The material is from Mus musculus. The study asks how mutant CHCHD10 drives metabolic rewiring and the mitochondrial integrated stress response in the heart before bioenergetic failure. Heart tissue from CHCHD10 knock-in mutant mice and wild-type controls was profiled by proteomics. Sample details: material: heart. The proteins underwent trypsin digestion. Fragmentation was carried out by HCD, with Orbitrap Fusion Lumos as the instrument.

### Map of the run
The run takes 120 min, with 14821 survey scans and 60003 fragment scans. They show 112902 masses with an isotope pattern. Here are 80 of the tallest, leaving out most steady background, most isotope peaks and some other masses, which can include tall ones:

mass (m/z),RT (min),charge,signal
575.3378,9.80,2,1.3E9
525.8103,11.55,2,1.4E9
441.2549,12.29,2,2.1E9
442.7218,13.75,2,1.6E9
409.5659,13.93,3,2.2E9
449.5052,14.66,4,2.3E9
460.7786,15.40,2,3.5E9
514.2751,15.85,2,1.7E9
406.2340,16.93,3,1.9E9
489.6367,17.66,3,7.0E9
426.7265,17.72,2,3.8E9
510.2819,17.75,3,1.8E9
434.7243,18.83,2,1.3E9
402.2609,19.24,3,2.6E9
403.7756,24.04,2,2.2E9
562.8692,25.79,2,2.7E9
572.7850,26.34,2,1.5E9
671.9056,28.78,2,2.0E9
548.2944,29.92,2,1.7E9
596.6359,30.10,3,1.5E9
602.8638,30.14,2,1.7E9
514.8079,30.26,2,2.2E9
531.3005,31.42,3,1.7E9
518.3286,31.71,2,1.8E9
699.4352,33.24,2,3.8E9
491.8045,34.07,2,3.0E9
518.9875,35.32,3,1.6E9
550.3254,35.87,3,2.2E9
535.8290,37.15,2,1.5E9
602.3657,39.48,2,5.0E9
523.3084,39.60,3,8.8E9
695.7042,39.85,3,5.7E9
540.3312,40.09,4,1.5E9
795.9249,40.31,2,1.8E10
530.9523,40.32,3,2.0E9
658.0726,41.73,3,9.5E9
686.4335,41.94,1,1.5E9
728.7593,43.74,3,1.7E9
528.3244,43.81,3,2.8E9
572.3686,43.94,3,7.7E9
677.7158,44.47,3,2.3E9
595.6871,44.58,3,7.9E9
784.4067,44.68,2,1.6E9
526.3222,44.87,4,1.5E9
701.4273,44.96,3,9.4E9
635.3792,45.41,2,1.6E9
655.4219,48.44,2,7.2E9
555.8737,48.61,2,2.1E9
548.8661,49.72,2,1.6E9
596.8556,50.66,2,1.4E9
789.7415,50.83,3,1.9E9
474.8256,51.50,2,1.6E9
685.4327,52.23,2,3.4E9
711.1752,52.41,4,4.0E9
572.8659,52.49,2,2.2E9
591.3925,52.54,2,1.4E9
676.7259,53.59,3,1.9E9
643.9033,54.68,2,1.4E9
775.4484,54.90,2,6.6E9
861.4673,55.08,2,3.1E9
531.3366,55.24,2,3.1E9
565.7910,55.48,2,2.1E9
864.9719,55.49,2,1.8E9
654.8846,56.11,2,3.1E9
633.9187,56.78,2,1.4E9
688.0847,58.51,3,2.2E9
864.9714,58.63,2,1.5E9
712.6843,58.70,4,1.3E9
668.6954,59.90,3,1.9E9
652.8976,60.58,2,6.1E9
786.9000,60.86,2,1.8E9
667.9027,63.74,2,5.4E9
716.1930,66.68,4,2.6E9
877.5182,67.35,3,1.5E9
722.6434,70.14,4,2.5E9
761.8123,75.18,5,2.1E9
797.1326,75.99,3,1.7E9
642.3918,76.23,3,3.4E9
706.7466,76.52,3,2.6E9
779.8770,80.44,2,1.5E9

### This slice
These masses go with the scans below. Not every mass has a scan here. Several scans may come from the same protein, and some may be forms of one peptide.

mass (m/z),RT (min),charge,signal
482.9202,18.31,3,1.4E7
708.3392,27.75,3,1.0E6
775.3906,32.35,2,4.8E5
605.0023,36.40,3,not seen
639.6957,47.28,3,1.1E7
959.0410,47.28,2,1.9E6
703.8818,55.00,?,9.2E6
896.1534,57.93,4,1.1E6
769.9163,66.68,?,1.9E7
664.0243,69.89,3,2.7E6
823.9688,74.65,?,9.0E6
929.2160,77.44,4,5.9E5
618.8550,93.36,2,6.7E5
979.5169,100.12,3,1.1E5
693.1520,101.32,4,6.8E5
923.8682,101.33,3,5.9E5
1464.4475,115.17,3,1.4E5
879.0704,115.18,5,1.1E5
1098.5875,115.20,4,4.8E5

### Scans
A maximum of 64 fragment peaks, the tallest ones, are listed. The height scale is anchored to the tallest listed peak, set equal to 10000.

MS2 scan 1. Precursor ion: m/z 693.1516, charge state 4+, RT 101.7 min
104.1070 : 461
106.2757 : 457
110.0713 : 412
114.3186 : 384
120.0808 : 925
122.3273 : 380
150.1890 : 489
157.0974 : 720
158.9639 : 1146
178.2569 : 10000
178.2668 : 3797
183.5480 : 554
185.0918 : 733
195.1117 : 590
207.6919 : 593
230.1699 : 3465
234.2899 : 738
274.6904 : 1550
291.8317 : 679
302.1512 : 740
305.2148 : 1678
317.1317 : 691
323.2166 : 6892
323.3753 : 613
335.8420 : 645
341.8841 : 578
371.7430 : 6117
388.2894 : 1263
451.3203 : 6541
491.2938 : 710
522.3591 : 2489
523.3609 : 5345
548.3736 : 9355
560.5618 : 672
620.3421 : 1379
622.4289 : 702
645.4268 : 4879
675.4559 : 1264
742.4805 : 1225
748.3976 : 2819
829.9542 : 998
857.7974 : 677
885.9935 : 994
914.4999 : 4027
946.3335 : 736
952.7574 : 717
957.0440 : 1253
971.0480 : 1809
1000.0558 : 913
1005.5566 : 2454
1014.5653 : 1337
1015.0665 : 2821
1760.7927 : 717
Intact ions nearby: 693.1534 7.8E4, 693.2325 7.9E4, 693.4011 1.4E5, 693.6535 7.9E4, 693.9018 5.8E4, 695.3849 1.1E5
Ions assigned:
451.32 → y(1)+ +K[+304.2071]
548.37 → y(2)+ +P
274.69 → y(2)++
645.43 → y(3)+ +P
323.22 → y(3)++
742.48 → y(4)+ +P
371.74 → y(4)++
491.29 → b(1)+ +[+304.2071]-W
620.34 → b(2)+ +E
748.40 → b(3)+ +Q
885.99 → b(12)++
914.50 → b(13)++ +G
971.05 → b(14)++ +I
1014.57 → b(15)++ +S
1005.56 → b(15)-H2O++
157.10 → int. SP-CO
185.09 → int. SP
195.11 → int. PP
305.21 → intact tag
1015.07 → b(15)++ isotope
Peptide: [+304.2071]-WEQPLTALREELGISPPPK[+304.2071]
Estimated probability: 0.99
Close rivals: none
Protein: Ubiquinone biosynthesis protein COQ4 homolog, mitochondrial (Coq4, Q8BGB8)

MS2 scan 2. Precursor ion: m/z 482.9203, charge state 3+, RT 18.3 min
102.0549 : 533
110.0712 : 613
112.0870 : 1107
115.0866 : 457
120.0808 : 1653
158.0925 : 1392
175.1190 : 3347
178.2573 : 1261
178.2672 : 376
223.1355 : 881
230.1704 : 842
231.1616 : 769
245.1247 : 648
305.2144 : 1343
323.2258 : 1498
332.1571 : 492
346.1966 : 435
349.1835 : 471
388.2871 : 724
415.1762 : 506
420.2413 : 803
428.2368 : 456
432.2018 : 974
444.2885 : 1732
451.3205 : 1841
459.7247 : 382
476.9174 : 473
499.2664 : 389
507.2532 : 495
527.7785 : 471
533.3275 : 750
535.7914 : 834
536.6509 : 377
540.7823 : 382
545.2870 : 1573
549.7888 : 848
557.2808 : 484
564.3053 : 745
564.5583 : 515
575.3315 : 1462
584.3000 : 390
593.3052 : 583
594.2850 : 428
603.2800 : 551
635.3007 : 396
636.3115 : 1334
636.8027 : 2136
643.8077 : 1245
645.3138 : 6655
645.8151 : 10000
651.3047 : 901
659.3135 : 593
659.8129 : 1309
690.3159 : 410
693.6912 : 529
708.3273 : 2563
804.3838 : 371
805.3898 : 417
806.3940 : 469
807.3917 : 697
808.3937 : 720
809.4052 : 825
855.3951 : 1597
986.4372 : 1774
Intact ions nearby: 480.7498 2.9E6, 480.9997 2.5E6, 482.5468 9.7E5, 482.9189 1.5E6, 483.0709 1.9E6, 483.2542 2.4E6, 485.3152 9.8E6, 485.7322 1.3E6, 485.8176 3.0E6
Ions assigned:
175.12 → y(1)+ +R
349.18 → y(3)+ +SS
507.25 → y(5)+ +GT
594.29 → y(6)+ +S
651.30 → y(7)+ +G
708.33 → y(8)+ +G
855.40 → y(9)+ +F
986.44 → y(10)+ +M
231.16 → b(1)++ +[+304.2071]-R
499.27 → b(7)++
549.79 → b(8)++ +T
593.31 → b(9)++ +S
158.09 → y(1)-NH3+
245.12 → y(2)-NH3+
332.16 → y(3)-NH3+
690.32 → y(8)-H2O+
575.33 → b(2)-NH3+
540.78 → b(8)-H2O++
584.30 → b(9)-H2O++
476.92 → precursor-H2O+++
112.09 → Imm-R-NH3
120.08 → Imm-F
305.21 → intact tag
Peptide: [+304.2071]-RMFGGSGTSSR
Estimated probability: 0.99
Close rivals: none
Protein: Vimentin (Vim, P20152)

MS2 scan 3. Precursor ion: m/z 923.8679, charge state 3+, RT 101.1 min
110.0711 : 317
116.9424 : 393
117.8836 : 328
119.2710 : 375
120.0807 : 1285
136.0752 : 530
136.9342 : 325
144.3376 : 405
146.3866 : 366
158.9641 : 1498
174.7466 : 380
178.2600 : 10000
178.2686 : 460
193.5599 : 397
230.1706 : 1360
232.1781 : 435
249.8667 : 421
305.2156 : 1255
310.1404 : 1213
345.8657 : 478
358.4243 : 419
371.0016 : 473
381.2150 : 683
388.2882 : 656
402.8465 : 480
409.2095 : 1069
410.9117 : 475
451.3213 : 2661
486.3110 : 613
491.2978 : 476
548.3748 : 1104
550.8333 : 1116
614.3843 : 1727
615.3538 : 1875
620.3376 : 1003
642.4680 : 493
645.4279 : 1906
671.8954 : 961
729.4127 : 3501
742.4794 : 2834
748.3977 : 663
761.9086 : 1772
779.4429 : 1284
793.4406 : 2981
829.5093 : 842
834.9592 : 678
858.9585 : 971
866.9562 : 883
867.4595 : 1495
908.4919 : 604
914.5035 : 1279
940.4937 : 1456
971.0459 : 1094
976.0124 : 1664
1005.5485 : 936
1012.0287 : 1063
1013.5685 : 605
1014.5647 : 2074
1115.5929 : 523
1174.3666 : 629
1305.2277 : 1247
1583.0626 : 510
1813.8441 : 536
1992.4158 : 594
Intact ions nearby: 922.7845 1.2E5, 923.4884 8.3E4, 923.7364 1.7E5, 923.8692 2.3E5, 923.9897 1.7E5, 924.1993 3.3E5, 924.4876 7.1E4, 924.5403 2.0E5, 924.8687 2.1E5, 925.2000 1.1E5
Same neutral mass as scan 1, at another charge. The peaks in common include that scan's b(3)+, b(13)++, b(14)++, b(15)++, y(1)+, y(2)+, y(3)+ and y(4)+.
Ions assigned:
451.32 → y(1)+ +K[+304.2071]
548.37 → y(2)+ +P
645.43 → y(3)+ +P
742.48 → y(4)+ +P
829.51 → y(5)+ +S
491.30 → b(1)+ +[+304.2071]-W
620.34 → b(2)+ +E
748.40 → b(3)+ +Q
914.50 → b(13)++
971.05 → b(14)++ +I
1014.56 → b(15)++ +S
1005.55 → b(15)-H2O++
305.22 → intact tag
Peptide: [+304.2071]-WEQPLTALREELGISPPPK[+304.2071]
Estimated probability: 0.99
Close rivals: none
Protein: Ubiquinone biosynthesis protein COQ4 homolog, mitochondrial (Coq4, Q8BGB8)

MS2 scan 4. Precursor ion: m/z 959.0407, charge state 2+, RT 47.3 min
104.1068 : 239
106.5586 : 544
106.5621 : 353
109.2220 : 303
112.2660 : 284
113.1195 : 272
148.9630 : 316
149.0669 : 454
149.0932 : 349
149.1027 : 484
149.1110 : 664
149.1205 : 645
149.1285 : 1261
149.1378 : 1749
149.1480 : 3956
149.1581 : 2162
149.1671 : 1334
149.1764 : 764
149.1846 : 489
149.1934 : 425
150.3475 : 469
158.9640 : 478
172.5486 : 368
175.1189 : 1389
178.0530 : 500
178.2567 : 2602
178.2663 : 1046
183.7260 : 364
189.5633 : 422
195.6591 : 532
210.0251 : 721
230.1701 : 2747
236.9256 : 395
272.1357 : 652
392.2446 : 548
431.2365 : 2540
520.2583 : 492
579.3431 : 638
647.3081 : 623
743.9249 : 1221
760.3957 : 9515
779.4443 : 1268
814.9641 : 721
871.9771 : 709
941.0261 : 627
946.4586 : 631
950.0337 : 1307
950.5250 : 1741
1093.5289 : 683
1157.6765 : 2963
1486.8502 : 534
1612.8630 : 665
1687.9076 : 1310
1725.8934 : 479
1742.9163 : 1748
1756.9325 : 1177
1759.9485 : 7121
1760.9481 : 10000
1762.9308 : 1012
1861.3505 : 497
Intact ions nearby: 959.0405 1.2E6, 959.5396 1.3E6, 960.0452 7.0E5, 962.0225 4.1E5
Ions assigned:
175.12 → y(1)+ +R
431.24 → y(4)+ +AAN
647.31 → y(6)+ +SE
760.40 → y(7)+ +L
946.46 → y(9)+ +AD
1093.53 → y(10)+ +F
392.24 → b(1)+ +[+304.2071]-S
1157.68 → b(5)+
1486.85 → b(8)+ +LSE
743.92 → b(8)++
779.44 → b(9)++ +A
814.96 → b(10)++ +A
871.98 → b(11)++ +N
272.14 → y(2)-NH3+
950.03 → precursor-H2O++
950.53 → precursor-NH3++
Peptide: [+304.2071]-SK[+304.2071]FADLSEAANR
Estimated probability: 0.99
Close rivals: none
Protein: Vimentin (Vim, P20152)

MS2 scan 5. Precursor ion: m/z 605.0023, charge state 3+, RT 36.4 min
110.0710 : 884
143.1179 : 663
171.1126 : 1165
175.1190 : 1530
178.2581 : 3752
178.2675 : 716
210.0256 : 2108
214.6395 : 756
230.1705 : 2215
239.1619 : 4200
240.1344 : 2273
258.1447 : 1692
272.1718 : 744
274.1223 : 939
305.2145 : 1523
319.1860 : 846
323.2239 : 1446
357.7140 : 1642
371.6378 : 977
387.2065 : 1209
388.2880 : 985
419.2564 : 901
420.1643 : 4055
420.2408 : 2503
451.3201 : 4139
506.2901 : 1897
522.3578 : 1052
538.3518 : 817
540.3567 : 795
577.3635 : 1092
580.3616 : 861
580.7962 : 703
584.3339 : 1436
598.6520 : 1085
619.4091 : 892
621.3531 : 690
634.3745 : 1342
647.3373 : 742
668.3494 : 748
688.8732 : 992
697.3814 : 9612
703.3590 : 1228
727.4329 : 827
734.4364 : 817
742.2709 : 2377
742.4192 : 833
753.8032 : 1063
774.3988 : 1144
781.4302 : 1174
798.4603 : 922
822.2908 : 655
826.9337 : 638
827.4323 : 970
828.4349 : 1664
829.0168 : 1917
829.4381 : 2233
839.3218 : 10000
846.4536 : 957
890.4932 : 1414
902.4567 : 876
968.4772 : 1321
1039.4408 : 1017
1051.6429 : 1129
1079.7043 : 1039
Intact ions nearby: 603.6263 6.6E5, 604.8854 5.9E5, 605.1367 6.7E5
Ions assigned:
175.12 → y(1)+ +R
272.17 → y(2)+ +P
214.64 → y(3)++ +R
798.46 → y(6)+ +LQE
584.33 → y(10)++
697.38 → y(12)++ +PE
420.24 → b(1)+ +[+304.2071]-D
703.36 → b(4)+ +PEG
774.40 → b(5)+ +A
902.46 → b(6)+ +Q
668.35 → y(5)-NH3+
781.43 → y(6)-NH3+
688.87 → y(12)-NH3++
305.21 → intact tag
Peptide: [+304.2071]-DPEGAQILQERPR
Estimated probability: 0.99
Close rivals: none
Protein: Ubiquinone biosynthesis protein COQ4 homolog, mitochondrial (Coq4, Q8BGB8)
Further peaks fit a co-eluting peptide: [+304.2071]-LSEPDPSHTLEER (3+, m/z 605.31): b(3)+ 634.37, y(5)+ 647.34, b(5)+ 846.45, y(8)+ 968.48

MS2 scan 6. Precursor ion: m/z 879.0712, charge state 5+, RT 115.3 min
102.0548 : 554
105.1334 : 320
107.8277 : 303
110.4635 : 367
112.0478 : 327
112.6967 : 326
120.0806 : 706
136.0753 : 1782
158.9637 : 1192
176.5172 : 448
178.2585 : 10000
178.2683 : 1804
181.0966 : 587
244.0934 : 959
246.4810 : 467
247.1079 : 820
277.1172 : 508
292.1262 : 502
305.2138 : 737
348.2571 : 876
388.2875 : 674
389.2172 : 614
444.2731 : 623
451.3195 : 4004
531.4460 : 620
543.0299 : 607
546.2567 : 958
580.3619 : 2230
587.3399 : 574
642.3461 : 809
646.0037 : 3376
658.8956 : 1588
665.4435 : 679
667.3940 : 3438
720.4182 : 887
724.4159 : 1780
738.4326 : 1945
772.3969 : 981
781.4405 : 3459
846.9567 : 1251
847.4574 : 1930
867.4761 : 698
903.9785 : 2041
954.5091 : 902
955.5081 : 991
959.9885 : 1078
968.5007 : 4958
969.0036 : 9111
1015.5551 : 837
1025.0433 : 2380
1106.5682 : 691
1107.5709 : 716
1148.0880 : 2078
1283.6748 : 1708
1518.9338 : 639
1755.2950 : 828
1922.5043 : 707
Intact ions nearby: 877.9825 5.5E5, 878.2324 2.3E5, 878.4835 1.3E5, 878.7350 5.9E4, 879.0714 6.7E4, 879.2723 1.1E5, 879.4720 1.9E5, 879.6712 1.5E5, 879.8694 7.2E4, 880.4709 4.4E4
Ions assigned:
451.32 → y(1)+ +K[+304.2071]
580.36 → y(2)+ +E
667.39 → y(3)+ +S
738.43 → y(4)+ +A
867.48 → y(5)+ +E
1283.67 → y(9)+
642.35 → y(9)++
658.90 → b(10)++
724.42 → b(11)++ +M
781.44 → b(12)++ +N
846.96 → b(13)++ +M
903.98 → b(14)++ +N
968.50 → b(15)++ +E
1025.04 → b(16)++ +I
1106.57 → b(17)++ +Y
720.42 → y(4)-H2O+
959.99 → b(15)-NH3++
1148.09 → b(18)-H2O++
244.09 → int. NE
277.12 → int. FE
546.26 → int. PTAFE
102.05 → Imm-E
120.08 → Imm-F
136.08 → Imm-Y
305.21 → intact tag
847.46 → b(13)++ isotope
969.00 → b(15)++ isotope
Peptide: [+304.2071]-LGTIRPSSTVMNMNEIYTVLGQGEVLPTAFEASEK[+304.2071]
Estimated probability: 0.90
Close rivals: none
Protein: Tubulointerstitial nephritis antigen-like (Tinagl1, Q99JR5)

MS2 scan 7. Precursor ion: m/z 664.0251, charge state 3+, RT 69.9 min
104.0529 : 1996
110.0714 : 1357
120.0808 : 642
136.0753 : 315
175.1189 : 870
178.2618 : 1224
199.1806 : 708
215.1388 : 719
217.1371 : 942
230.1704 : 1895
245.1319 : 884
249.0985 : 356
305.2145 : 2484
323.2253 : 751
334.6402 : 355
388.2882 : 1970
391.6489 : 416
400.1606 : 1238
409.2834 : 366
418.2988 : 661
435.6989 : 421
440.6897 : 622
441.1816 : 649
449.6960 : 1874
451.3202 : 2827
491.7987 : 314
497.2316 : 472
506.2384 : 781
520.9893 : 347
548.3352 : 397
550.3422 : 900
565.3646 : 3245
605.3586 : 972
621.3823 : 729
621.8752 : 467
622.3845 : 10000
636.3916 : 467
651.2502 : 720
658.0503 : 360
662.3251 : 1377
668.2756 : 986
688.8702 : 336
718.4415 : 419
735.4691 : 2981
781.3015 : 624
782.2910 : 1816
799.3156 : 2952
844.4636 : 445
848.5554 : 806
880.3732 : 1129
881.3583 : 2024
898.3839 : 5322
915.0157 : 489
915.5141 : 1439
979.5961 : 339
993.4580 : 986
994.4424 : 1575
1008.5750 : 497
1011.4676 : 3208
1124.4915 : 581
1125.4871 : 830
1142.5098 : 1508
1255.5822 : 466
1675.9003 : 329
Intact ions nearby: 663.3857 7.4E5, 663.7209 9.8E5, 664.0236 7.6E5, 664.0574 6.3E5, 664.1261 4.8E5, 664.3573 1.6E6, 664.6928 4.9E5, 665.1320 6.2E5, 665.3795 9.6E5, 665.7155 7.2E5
Ions assigned:
451.32 → y(1)+ +K[+304.2071]
565.36 → y(2)+ +N
622.38 → y(3)+ +G
735.47 → y(4)+ +I
848.56 → y(5)+ +L
979.60 → y(6)+ +M
668.28 → b(6)+
334.64 → b(6)++
799.32 → b(7)+ +M
400.16 → b(7)++
898.38 → b(8)+ +V
449.70 → b(8)++
1011.47 → b(9)+ +I
506.24 → b(9)++
1142.51 → b(10)+ +M
1255.58 → b(11)+ +L
548.34 → y(2)-NH3+
605.36 → y(3)-NH3+
718.44 → y(4)-NH3+
249.10 → b(2)-NH3+
651.25 → b(6)-NH3+
781.30 → b(7)-H2O+
782.29 → b(7)-NH3+
391.65 → b(7)-NH3++
880.37 → b(8)-H2O+
881.36 → b(8)-NH3+
440.69 → b(8)-H2O++
441.18 → b(8)-NH3++
993.46 → b(9)-H2O+
994.44 → b(9)-NH3+
497.23 → b(9)-H2O++
1124.49 → b(10)-H2O+
1125.49 → b(10)-NH3+
217.14 → int. IM-CO
245.13 → int. IM
104.05 → Imm-M
110.07 → Imm-H
305.21 → intact tag
Peptide: QHSNSNMVIMLIGNK[+304.2071]
Estimated probability: 0.99
Close rivals: none
Protein: Ras-related protein Rab-2A (Rab2a, P53994)

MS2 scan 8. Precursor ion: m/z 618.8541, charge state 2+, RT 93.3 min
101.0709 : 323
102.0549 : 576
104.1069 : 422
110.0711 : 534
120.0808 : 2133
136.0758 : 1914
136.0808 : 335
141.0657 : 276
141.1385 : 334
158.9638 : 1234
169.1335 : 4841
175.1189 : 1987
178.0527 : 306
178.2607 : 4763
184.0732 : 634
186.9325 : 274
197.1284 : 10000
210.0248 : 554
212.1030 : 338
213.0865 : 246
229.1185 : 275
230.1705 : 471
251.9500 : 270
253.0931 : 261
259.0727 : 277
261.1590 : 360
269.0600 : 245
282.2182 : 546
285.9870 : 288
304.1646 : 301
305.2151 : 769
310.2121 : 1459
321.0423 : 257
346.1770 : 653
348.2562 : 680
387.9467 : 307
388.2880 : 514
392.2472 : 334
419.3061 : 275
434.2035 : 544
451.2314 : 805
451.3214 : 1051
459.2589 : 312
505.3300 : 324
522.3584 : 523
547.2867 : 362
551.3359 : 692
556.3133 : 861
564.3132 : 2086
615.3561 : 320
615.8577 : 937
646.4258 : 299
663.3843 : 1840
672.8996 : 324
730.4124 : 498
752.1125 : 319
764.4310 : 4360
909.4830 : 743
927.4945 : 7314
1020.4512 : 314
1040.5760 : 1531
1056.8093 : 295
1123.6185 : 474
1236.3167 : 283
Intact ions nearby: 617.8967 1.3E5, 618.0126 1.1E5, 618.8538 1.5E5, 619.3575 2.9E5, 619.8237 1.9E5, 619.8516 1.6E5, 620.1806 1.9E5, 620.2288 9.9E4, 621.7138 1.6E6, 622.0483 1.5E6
Ions assigned: none made
Peptide: no peptide assigned

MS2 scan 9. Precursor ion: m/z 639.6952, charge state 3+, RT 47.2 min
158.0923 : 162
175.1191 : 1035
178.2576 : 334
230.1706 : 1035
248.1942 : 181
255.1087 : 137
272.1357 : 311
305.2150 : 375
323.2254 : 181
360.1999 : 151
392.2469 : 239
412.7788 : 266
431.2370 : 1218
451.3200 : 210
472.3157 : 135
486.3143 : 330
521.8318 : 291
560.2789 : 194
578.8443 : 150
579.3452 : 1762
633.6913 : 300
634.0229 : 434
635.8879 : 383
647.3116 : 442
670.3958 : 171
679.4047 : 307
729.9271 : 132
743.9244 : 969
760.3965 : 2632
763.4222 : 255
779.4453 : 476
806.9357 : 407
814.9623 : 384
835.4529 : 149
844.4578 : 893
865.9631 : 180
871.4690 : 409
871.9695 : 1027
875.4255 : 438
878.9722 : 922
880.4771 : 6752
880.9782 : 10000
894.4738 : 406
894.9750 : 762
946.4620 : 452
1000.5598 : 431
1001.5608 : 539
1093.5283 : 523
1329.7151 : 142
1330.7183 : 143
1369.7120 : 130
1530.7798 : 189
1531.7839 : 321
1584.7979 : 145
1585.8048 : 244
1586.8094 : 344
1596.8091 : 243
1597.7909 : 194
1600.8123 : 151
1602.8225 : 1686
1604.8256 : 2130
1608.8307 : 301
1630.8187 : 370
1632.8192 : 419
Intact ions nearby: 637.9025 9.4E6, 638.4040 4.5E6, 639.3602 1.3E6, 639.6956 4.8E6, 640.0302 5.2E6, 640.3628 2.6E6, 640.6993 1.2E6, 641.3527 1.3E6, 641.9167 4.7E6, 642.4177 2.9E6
The same neutral mass as scan 4, in a different charge state and at about the same time. Shared peaks include scan 4's b(9)++, b(10)++, y(1)+, y(4)+, y(6)+, y(7)+, y(9)+ and y(10)+.
Ions assigned:
175.12 → y(1)+ +R
360.20 → y(3)+ +AN
431.24 → y(4)+ +A
560.28 → y(5)+ +E
647.31 → y(6)+ +S
760.40 → y(7)+ +L
875.43 → y(8)+ +D
946.46 → y(9)+ +A
1093.53 → y(10)+ +F
763.42 → y(11)++ +K[+304.2071]
392.25 → b(1)+ +[+304.2071]-S
412.78 → b(2)++ +K[+304.2071]
486.31 → b(3)++ +F
521.83 → b(4)++ +A
579.35 → b(5)++ +D
635.89 → b(6)++ +L
679.40 → b(7)++ +S
743.92 → b(8)++ +E
779.45 → b(9)++ +A
814.96 → b(10)++ +A
158.09 → y(1)-NH3+
272.14 → y(2)-NH3+
670.40 → b(7)-H2O++
633.69 → precursor-H2O+++
634.02 → precursor-NH3+++
305.22 → intact tag
Peptide: [+304.2071]-SK[+304.2071]FADLSEAANR
Estimated probability: 0.99
Close rivals: none
Protein: Vimentin (Vim, P20152)

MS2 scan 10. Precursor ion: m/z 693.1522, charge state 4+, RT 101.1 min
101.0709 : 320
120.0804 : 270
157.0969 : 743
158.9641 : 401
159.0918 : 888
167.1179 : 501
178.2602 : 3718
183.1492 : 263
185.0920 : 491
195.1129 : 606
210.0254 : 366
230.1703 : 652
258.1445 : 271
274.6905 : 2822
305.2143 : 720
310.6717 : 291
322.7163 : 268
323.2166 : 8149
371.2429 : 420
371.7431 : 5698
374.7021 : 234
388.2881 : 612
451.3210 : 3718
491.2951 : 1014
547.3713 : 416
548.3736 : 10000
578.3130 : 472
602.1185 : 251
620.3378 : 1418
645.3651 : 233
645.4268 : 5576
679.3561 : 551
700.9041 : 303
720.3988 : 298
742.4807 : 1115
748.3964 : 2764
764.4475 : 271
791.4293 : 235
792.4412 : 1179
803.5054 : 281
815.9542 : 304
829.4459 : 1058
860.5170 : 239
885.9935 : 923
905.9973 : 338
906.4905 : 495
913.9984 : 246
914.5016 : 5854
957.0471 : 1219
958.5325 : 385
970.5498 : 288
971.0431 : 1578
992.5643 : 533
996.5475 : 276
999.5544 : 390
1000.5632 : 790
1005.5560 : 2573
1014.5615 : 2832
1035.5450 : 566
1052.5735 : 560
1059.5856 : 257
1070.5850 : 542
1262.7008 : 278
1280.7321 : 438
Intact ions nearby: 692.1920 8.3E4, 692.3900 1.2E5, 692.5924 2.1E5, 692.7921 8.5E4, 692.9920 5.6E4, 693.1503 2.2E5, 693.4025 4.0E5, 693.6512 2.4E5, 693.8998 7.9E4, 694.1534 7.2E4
The same neutral mass as scan 3, in a different charge state and at about the same time. The peaks in common include that scan's b(3)+, b(13)++, b(14)++, b(15)++, y(1)+, y(2)+, y(3)+ and y(4)+.
Ions assigned:
451.32 → y(1)+ +K[+304.2071]
548.37 → y(2)+ +P
274.69 → y(2)++
645.43 → y(3)+ +P
323.22 → y(3)++
742.48 → y(4)+ +P
371.74 → y(4)++
491.30 → b(1)+ +[+304.2071]-W
620.34 → b(2)+ +E
748.40 → b(3)+ +Q
958.53 → b(5)+ +PL
1059.59 → b(6)+ +T
829.45 → b(11)++
885.99 → b(12)++ +L
914.50 → b(13)++ +G
971.04 → b(14)++ +I
1014.56 → b(15)++ +S
1005.56 → b(15)-H2O++
720.40 → a(3)+
157.10 → int. SP-CO
167.12 → int. PP-CO
185.09 → int. SP
195.11 → int. PP
258.14 → int. GIS
101.07 → Imm-Q
159.09 → Imm-W
305.21 → intact tag
Peptide: [+304.2071]-WEQPLTALREELGISPPPK[+304.2071]
Estimated probability: 0.99
Close rivals: none
Protein: Ubiquinone biosynthesis protein COQ4 homolog, mitochondrial (Coq4, Q8BGB8)

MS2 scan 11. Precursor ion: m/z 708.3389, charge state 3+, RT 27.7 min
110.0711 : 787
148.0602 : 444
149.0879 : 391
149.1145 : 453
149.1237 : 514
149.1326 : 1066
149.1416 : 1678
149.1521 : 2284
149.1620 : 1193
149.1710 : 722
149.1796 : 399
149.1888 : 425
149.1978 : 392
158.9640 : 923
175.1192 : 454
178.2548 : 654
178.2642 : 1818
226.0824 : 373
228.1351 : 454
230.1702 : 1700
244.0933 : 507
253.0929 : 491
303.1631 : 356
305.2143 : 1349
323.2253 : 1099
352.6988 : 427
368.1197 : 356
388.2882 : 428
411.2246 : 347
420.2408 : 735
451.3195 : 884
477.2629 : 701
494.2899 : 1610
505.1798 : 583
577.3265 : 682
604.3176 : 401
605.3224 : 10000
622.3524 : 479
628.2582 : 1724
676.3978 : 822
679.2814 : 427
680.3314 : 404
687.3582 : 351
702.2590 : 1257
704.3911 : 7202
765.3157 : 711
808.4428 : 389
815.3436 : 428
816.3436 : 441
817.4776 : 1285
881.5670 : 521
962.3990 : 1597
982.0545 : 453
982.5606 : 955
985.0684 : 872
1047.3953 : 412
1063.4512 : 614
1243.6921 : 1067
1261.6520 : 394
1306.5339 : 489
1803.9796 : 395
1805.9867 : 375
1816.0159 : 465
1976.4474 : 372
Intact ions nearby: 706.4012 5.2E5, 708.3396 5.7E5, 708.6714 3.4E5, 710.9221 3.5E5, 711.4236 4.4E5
Ions assigned:
148.06 → y(1)+ +E
628.26 → y(5)+
765.32 → y(6)+ +H
962.40 → y(8)+ +S[-18.0106]Q
1063.45 → y(9)+ +T
1306.53 → y(11)+ +NE
420.24 → b(1)+ +[+304.2071]-D
477.26 → b(2)+ +G
605.32 → b(3)+ +Q
704.39 → b(4)+ +V
817.48 → b(5)+ +I
687.36 → b(4)-NH3+
577.33 → a(3)+
676.40 → a(4)+
226.08 → int. NE-H2O
228.14 → int. QV
244.09 → int. NE
253.09 → int. HD
368.12 → int. HDD
505.18 → int. HHDD
110.07 → Imm-H
305.21 → intact tag
Peptide: [+304.2071]-DGQVINETS[-18.0106]QHHDDLE
Estimated probability: 0.80
Close rivals: [+304.2071]-DGQVINET[-18.0106]SQHHDDLE (0.05)
The peaks do not settle the modification site.
Protein: Vimentin (Vim, P20152)

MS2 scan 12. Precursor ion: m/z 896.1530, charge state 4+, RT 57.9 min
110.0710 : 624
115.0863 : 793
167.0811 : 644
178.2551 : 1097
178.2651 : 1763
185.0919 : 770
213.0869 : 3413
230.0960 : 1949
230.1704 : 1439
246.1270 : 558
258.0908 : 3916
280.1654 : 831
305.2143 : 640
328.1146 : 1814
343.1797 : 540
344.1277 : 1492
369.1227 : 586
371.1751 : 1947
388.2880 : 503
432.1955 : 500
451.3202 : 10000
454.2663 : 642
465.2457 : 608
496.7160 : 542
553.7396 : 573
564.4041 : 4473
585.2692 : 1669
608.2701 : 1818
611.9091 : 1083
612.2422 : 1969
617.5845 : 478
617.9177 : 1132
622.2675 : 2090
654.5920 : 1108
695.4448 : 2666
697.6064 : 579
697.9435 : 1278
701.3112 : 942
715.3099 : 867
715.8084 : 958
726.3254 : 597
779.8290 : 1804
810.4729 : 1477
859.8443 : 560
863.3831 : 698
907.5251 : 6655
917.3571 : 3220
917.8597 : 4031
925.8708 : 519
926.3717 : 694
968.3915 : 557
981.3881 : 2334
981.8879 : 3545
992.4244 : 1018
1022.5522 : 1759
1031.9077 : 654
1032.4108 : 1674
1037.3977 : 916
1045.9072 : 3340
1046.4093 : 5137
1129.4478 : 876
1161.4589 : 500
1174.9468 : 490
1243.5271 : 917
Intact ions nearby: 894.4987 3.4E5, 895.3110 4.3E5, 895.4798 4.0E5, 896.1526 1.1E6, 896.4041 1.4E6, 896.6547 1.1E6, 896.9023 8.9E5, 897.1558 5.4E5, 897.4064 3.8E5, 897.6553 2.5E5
Ions assigned:
451.32 → y(1)+ +K[+304.2071]
564.40 → y(2)+ +I
695.44 → y(3)+ +M
810.47 → y(4)+ +D
907.53 → y(5)+ +P
454.27 → y(5)++
1022.55 → y(6)+ +D
465.25 → b(1)+ +[+304.2071]-C[+57.0215]
726.33 → b(3)+ +TC[+57.0215]
863.38 → b(4)+ +H
432.20 → b(4)++
992.42 → b(5)+ +E
496.72 → b(5)++
553.74 → b(7)++ +GG
1243.53 → b(8)+ +H
622.27 → b(8)++
715.31 → b(9)++ +W
779.83 → b(10)++ +E
859.84 → b(11)++ +C[+57.0215]
917.36 → b(12)++ +D
611.91 → b(12)+++
981.39 → b(13)++ +Q
654.59 → b(13)+++
1045.91 → b(14)++ +E
697.61 → b(14)+++
1037.40 → b(14)-NH3++
185.09 → int. DP-CO
213.09 → int. DP
230.10 → int. PC[+57.0215]-CO
258.09 → int. PC[+57.0215]
328.11 → int. DPD
344.13 → int. PDM
371.18 → int. PC[+57.0215]L
585.27 → int. PC[+57.0215]LVD
110.07 → Imm-H
305.21 → intact tag
612.24 → b(12)+++ isotope
697.94 → b(14)+++ isotope
715.81 → b(9)++ isotope
917.86 → b(12)++ isotope
981.89 → b(13)++ isotope
1046.41 → b(14)++ isotope
Peptide: [+304.2071]-C[+57.0215]TC[+57.0215]HEGGHWEC[+57.0215]DQEPC[+57.0215]LVDPDMIK[+304.2071]
Estimated probability: 0.99
Close rivals: none
Protein: Tubulointerstitial nephritis antigen-like (Tinagl1, Q99JR5)

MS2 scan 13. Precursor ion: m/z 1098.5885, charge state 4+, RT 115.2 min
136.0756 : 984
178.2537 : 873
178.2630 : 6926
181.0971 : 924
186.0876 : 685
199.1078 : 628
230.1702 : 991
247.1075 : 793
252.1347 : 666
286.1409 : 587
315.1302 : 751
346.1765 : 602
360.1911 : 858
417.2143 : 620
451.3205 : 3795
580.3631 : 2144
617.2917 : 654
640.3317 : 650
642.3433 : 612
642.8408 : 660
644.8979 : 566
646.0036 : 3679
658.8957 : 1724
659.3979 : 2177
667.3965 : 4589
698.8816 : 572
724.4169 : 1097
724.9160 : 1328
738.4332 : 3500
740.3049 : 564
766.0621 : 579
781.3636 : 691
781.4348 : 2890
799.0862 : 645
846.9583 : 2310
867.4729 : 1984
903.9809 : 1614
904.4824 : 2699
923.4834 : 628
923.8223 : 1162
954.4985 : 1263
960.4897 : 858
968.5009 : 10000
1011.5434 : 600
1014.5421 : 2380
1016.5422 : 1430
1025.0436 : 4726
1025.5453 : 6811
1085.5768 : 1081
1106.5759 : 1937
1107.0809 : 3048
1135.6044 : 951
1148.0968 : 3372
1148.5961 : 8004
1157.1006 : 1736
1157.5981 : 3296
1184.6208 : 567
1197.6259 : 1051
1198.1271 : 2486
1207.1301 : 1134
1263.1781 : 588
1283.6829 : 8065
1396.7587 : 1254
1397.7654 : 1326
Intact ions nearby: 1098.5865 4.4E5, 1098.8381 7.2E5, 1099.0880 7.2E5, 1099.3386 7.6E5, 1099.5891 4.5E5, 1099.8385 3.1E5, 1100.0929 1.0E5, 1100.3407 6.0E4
The same neutral mass as scan 6, at another charge and at about the same time. The peaks in common include that scan's b(17)++, y(1)+, y(2)+, y(3)+, y(4)+, y(5)+, y(9)+ and y(9)++.
Ions assigned:
451.32 → y(1)+ +K[+304.2071]
580.36 → y(2)+ +E
667.40 → y(3)+ +S
738.43 → y(4)+ +A
867.47 → y(5)+ +E
1014.54 → y(6)+ +F
1085.58 → y(7)+ +A
1283.68 → y(9)+ +PT
642.34 → y(9)++
1396.76 → y(10)+ +L
698.88 → y(10)++
658.90 → b(10)++
724.42 → b(11)++ +M
781.43 → b(12)++ +N
846.96 → b(13)++ +M
903.98 → b(14)++ +N
968.50 → b(15)++ +E
1025.04 → b(16)++ +I
1106.58 → b(17)++ +Y
1157.10 → b(18)++ +T
1263.18 → b(20)++ +VL
1148.10 → b(18)-H2O++
1148.60 → b(18)-NH3++
1197.63 → b(19)-H2O++
1198.13 → b(19)-NH3++
181.10 → int. PT-H2O
186.09 → int. GQ
199.11 → int. PT
286.14 → int. GEV
315.13 → int. QGE
417.21 → int. PTAF
617.29 → int. PTAFEA
136.08 → Imm-Y
642.84 → y(9)++ isotope
659.40 → b(10)++ isotope
724.92 → b(11)++ isotope
904.48 → b(14)++ isotope
1025.55 → b(16)++ isotope
1107.08 → b(17)++ isotope
1157.60 → b(18)++ isotope
1397.77 → y(10)+ isotope
Peptide: [+304.2071]-LGTIRPSSTVMNMNEIYTVLGQGEVLPTAFEASEK[+304.2071]
Estimated probability: 0.99
Close rivals: none
Protein: Tubulointerstitial nephritis antigen-like (Tinagl1, Q99JR5)

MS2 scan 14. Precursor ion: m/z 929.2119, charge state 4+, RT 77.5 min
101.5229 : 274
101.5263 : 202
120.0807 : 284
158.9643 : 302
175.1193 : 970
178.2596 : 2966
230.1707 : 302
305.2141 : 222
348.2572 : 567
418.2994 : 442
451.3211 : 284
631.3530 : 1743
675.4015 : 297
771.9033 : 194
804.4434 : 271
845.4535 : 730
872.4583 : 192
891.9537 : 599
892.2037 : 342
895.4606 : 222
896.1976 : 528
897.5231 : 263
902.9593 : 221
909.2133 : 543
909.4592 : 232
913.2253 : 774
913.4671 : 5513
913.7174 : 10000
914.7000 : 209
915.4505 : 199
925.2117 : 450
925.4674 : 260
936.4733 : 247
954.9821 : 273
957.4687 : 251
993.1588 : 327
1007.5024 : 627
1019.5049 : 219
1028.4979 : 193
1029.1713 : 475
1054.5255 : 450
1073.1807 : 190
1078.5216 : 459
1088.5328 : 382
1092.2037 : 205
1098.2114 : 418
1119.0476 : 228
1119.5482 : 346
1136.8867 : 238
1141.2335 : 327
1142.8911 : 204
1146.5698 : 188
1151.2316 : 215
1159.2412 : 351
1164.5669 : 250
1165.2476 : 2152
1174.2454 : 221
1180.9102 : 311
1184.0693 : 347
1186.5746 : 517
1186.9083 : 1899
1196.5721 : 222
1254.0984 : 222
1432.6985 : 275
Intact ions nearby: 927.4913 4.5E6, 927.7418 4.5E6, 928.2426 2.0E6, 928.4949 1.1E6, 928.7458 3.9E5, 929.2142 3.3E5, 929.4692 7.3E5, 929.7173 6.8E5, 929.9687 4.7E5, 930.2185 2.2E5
Ions assigned:
175.12 → y(1)+ +R
631.35 → y(6)+
845.45 → y(8)+ +VD
1088.53 → y(10)+ +QD
1119.05 → y(20)++
418.30 → b(1)+ +[+304.2071]-L
675.40 → b(3)+ +QE
804.44 → b(4)+ +E
1054.53 → b(15)++
1028.50 → b(23)+++
120.08 → Imm-F
305.21 → intact tag
1119.55 → y(20)++ isotope
Peptide: [+304.2071]-LQEEM[+15.9949]LQREEAESTLQSFRQDVDNASLAR
Estimated probability: 0.90
Close rivals: none
Protein: Vimentin (Vim, P20152)

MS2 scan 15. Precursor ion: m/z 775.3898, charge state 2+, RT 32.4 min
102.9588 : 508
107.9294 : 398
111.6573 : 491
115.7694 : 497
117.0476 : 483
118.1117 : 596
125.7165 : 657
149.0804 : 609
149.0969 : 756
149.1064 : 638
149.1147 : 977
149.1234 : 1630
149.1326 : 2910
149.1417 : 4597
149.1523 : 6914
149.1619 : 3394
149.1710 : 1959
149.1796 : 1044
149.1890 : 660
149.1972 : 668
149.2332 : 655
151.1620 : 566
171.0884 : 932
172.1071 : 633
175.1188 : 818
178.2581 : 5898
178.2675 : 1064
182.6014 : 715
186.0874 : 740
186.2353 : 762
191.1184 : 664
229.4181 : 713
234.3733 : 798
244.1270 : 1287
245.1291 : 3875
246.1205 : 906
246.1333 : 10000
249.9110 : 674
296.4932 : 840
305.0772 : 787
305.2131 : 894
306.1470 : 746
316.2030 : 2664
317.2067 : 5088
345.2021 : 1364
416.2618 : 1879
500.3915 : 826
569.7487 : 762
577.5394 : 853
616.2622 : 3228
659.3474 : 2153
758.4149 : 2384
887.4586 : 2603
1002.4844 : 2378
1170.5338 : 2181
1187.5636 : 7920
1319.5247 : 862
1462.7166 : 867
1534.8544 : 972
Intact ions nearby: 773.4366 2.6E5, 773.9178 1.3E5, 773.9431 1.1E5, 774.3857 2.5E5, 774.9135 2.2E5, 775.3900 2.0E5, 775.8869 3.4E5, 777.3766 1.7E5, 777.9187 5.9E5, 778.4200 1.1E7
Ions assigned: none made
Peptide: unassigned

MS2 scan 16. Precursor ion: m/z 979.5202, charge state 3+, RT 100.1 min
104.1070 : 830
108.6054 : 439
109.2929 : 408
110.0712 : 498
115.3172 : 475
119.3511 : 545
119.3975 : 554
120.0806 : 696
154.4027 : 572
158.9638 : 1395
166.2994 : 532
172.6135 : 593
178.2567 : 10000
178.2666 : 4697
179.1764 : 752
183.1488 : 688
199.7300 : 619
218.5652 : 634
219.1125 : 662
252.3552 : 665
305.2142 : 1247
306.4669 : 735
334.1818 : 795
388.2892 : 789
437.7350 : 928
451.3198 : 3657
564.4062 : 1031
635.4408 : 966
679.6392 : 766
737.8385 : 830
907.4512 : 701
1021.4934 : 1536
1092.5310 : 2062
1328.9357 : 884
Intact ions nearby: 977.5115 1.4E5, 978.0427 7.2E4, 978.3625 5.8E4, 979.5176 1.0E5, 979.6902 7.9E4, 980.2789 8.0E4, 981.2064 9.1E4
Ions assigned:
451.32 → y(1)+ +K[+304.2071]
564.41 → y(2)+ +I
635.44 → y(3)+ +A
907.45 → b(5)+
1021.49 → b(7)+ +GG
1092.53 → b(8)+ +A
120.08 → Imm-F
305.21 → intact tag
Peptide: [+304.2071]-IVDDC[+57.0215]GGAFTM[+15.9949]GVIGGGVFQAIK[+304.2071]
Estimated probability: 0.90
Close rivals: none
Protein: Mitochondrial import inner membrane translocase subunit Tim17-B (Timm17b, Q9Z0V7)

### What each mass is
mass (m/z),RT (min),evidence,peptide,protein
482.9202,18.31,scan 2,[+304.2071]-RMFGGSGTSSR,Vim
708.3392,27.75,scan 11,[+304.2071]-DGQVINETS[-18.0106]QHHDDLE (site uncertain),Vim
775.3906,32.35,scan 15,unknown,-
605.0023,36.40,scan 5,[+304.2071]-DPEGAQILQERPR,Coq4
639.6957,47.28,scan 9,[+304.2071]-SK[+304.2071]FADLSEAANR,Vim
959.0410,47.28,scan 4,[+304.2071]-SK[+304.2071]FADLSEAANR,Vim
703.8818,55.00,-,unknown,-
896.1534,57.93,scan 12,[+304.2071]-C[+57.0215]TC[+57.0215]HEGGHWEC[+57.0215]DQEPC[+57.0215]LVDPDMIK[+304.2071],Tinagl1
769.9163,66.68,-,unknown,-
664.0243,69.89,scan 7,QHSNSNMVIMLIGNK[+304.2071],Rab2a
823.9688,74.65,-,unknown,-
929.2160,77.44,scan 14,[+304.2071]-LQEEM[+15.9949]LQREEAESTLQSFRQDVDNASLAR,Vim
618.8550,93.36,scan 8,unknown,-
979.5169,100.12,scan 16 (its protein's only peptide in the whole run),[+304.2071]-IVDDC[+57.0215]GGAFTM[+15.9949]GVIGGGVFQAIK[+304.2071],Timm17b (rests on one peptide)
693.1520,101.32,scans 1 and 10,[+304.2071]-WEQPLTALREELGISPPPK[+304.2071],Coq4
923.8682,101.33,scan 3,[+304.2071]-WEQPLTALREELGISPPPK[+304.2071],Coq4
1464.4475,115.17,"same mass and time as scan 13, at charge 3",[+304.2071]-LGTIRPSSTVMNMNEIYTVLGQGEVLPTAFEASEK[+304.2071],Tinagl1
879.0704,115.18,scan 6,[+304.2071]-LGTIRPSSTVMNMNEIYTVLGQGEVLPTAFEASEK[+304.2071],Tinagl1
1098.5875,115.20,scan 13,[+304.2071]-LGTIRPSSTVMNMNEIYTVLGQGEVLPTAFEASEK[+304.2071],Tinagl1

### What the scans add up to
- Scans 1, 3, 5 and 10: 2 peptides of Ubiquinone biosynthesis protein COQ4 homolog, mitochondrial (Coq4, Q8BGB8). These scans cover residues 93-105 and 242-260 of its 266 residues.
- Scans 2, 4, 9, 11 and 14: 4 peptides of Vimentin (Vim, P20152). These scans cover residues 13-23, 189-217, 293-304 and 451-466 of its 466 residues.
- Scans 6, 12 and 13: 2 peptides of Tubulointerstitial nephritis antigen-like (Tinagl1, Q99JR5). These scans cover residues 124-147 and 177-211 of its 466 residues.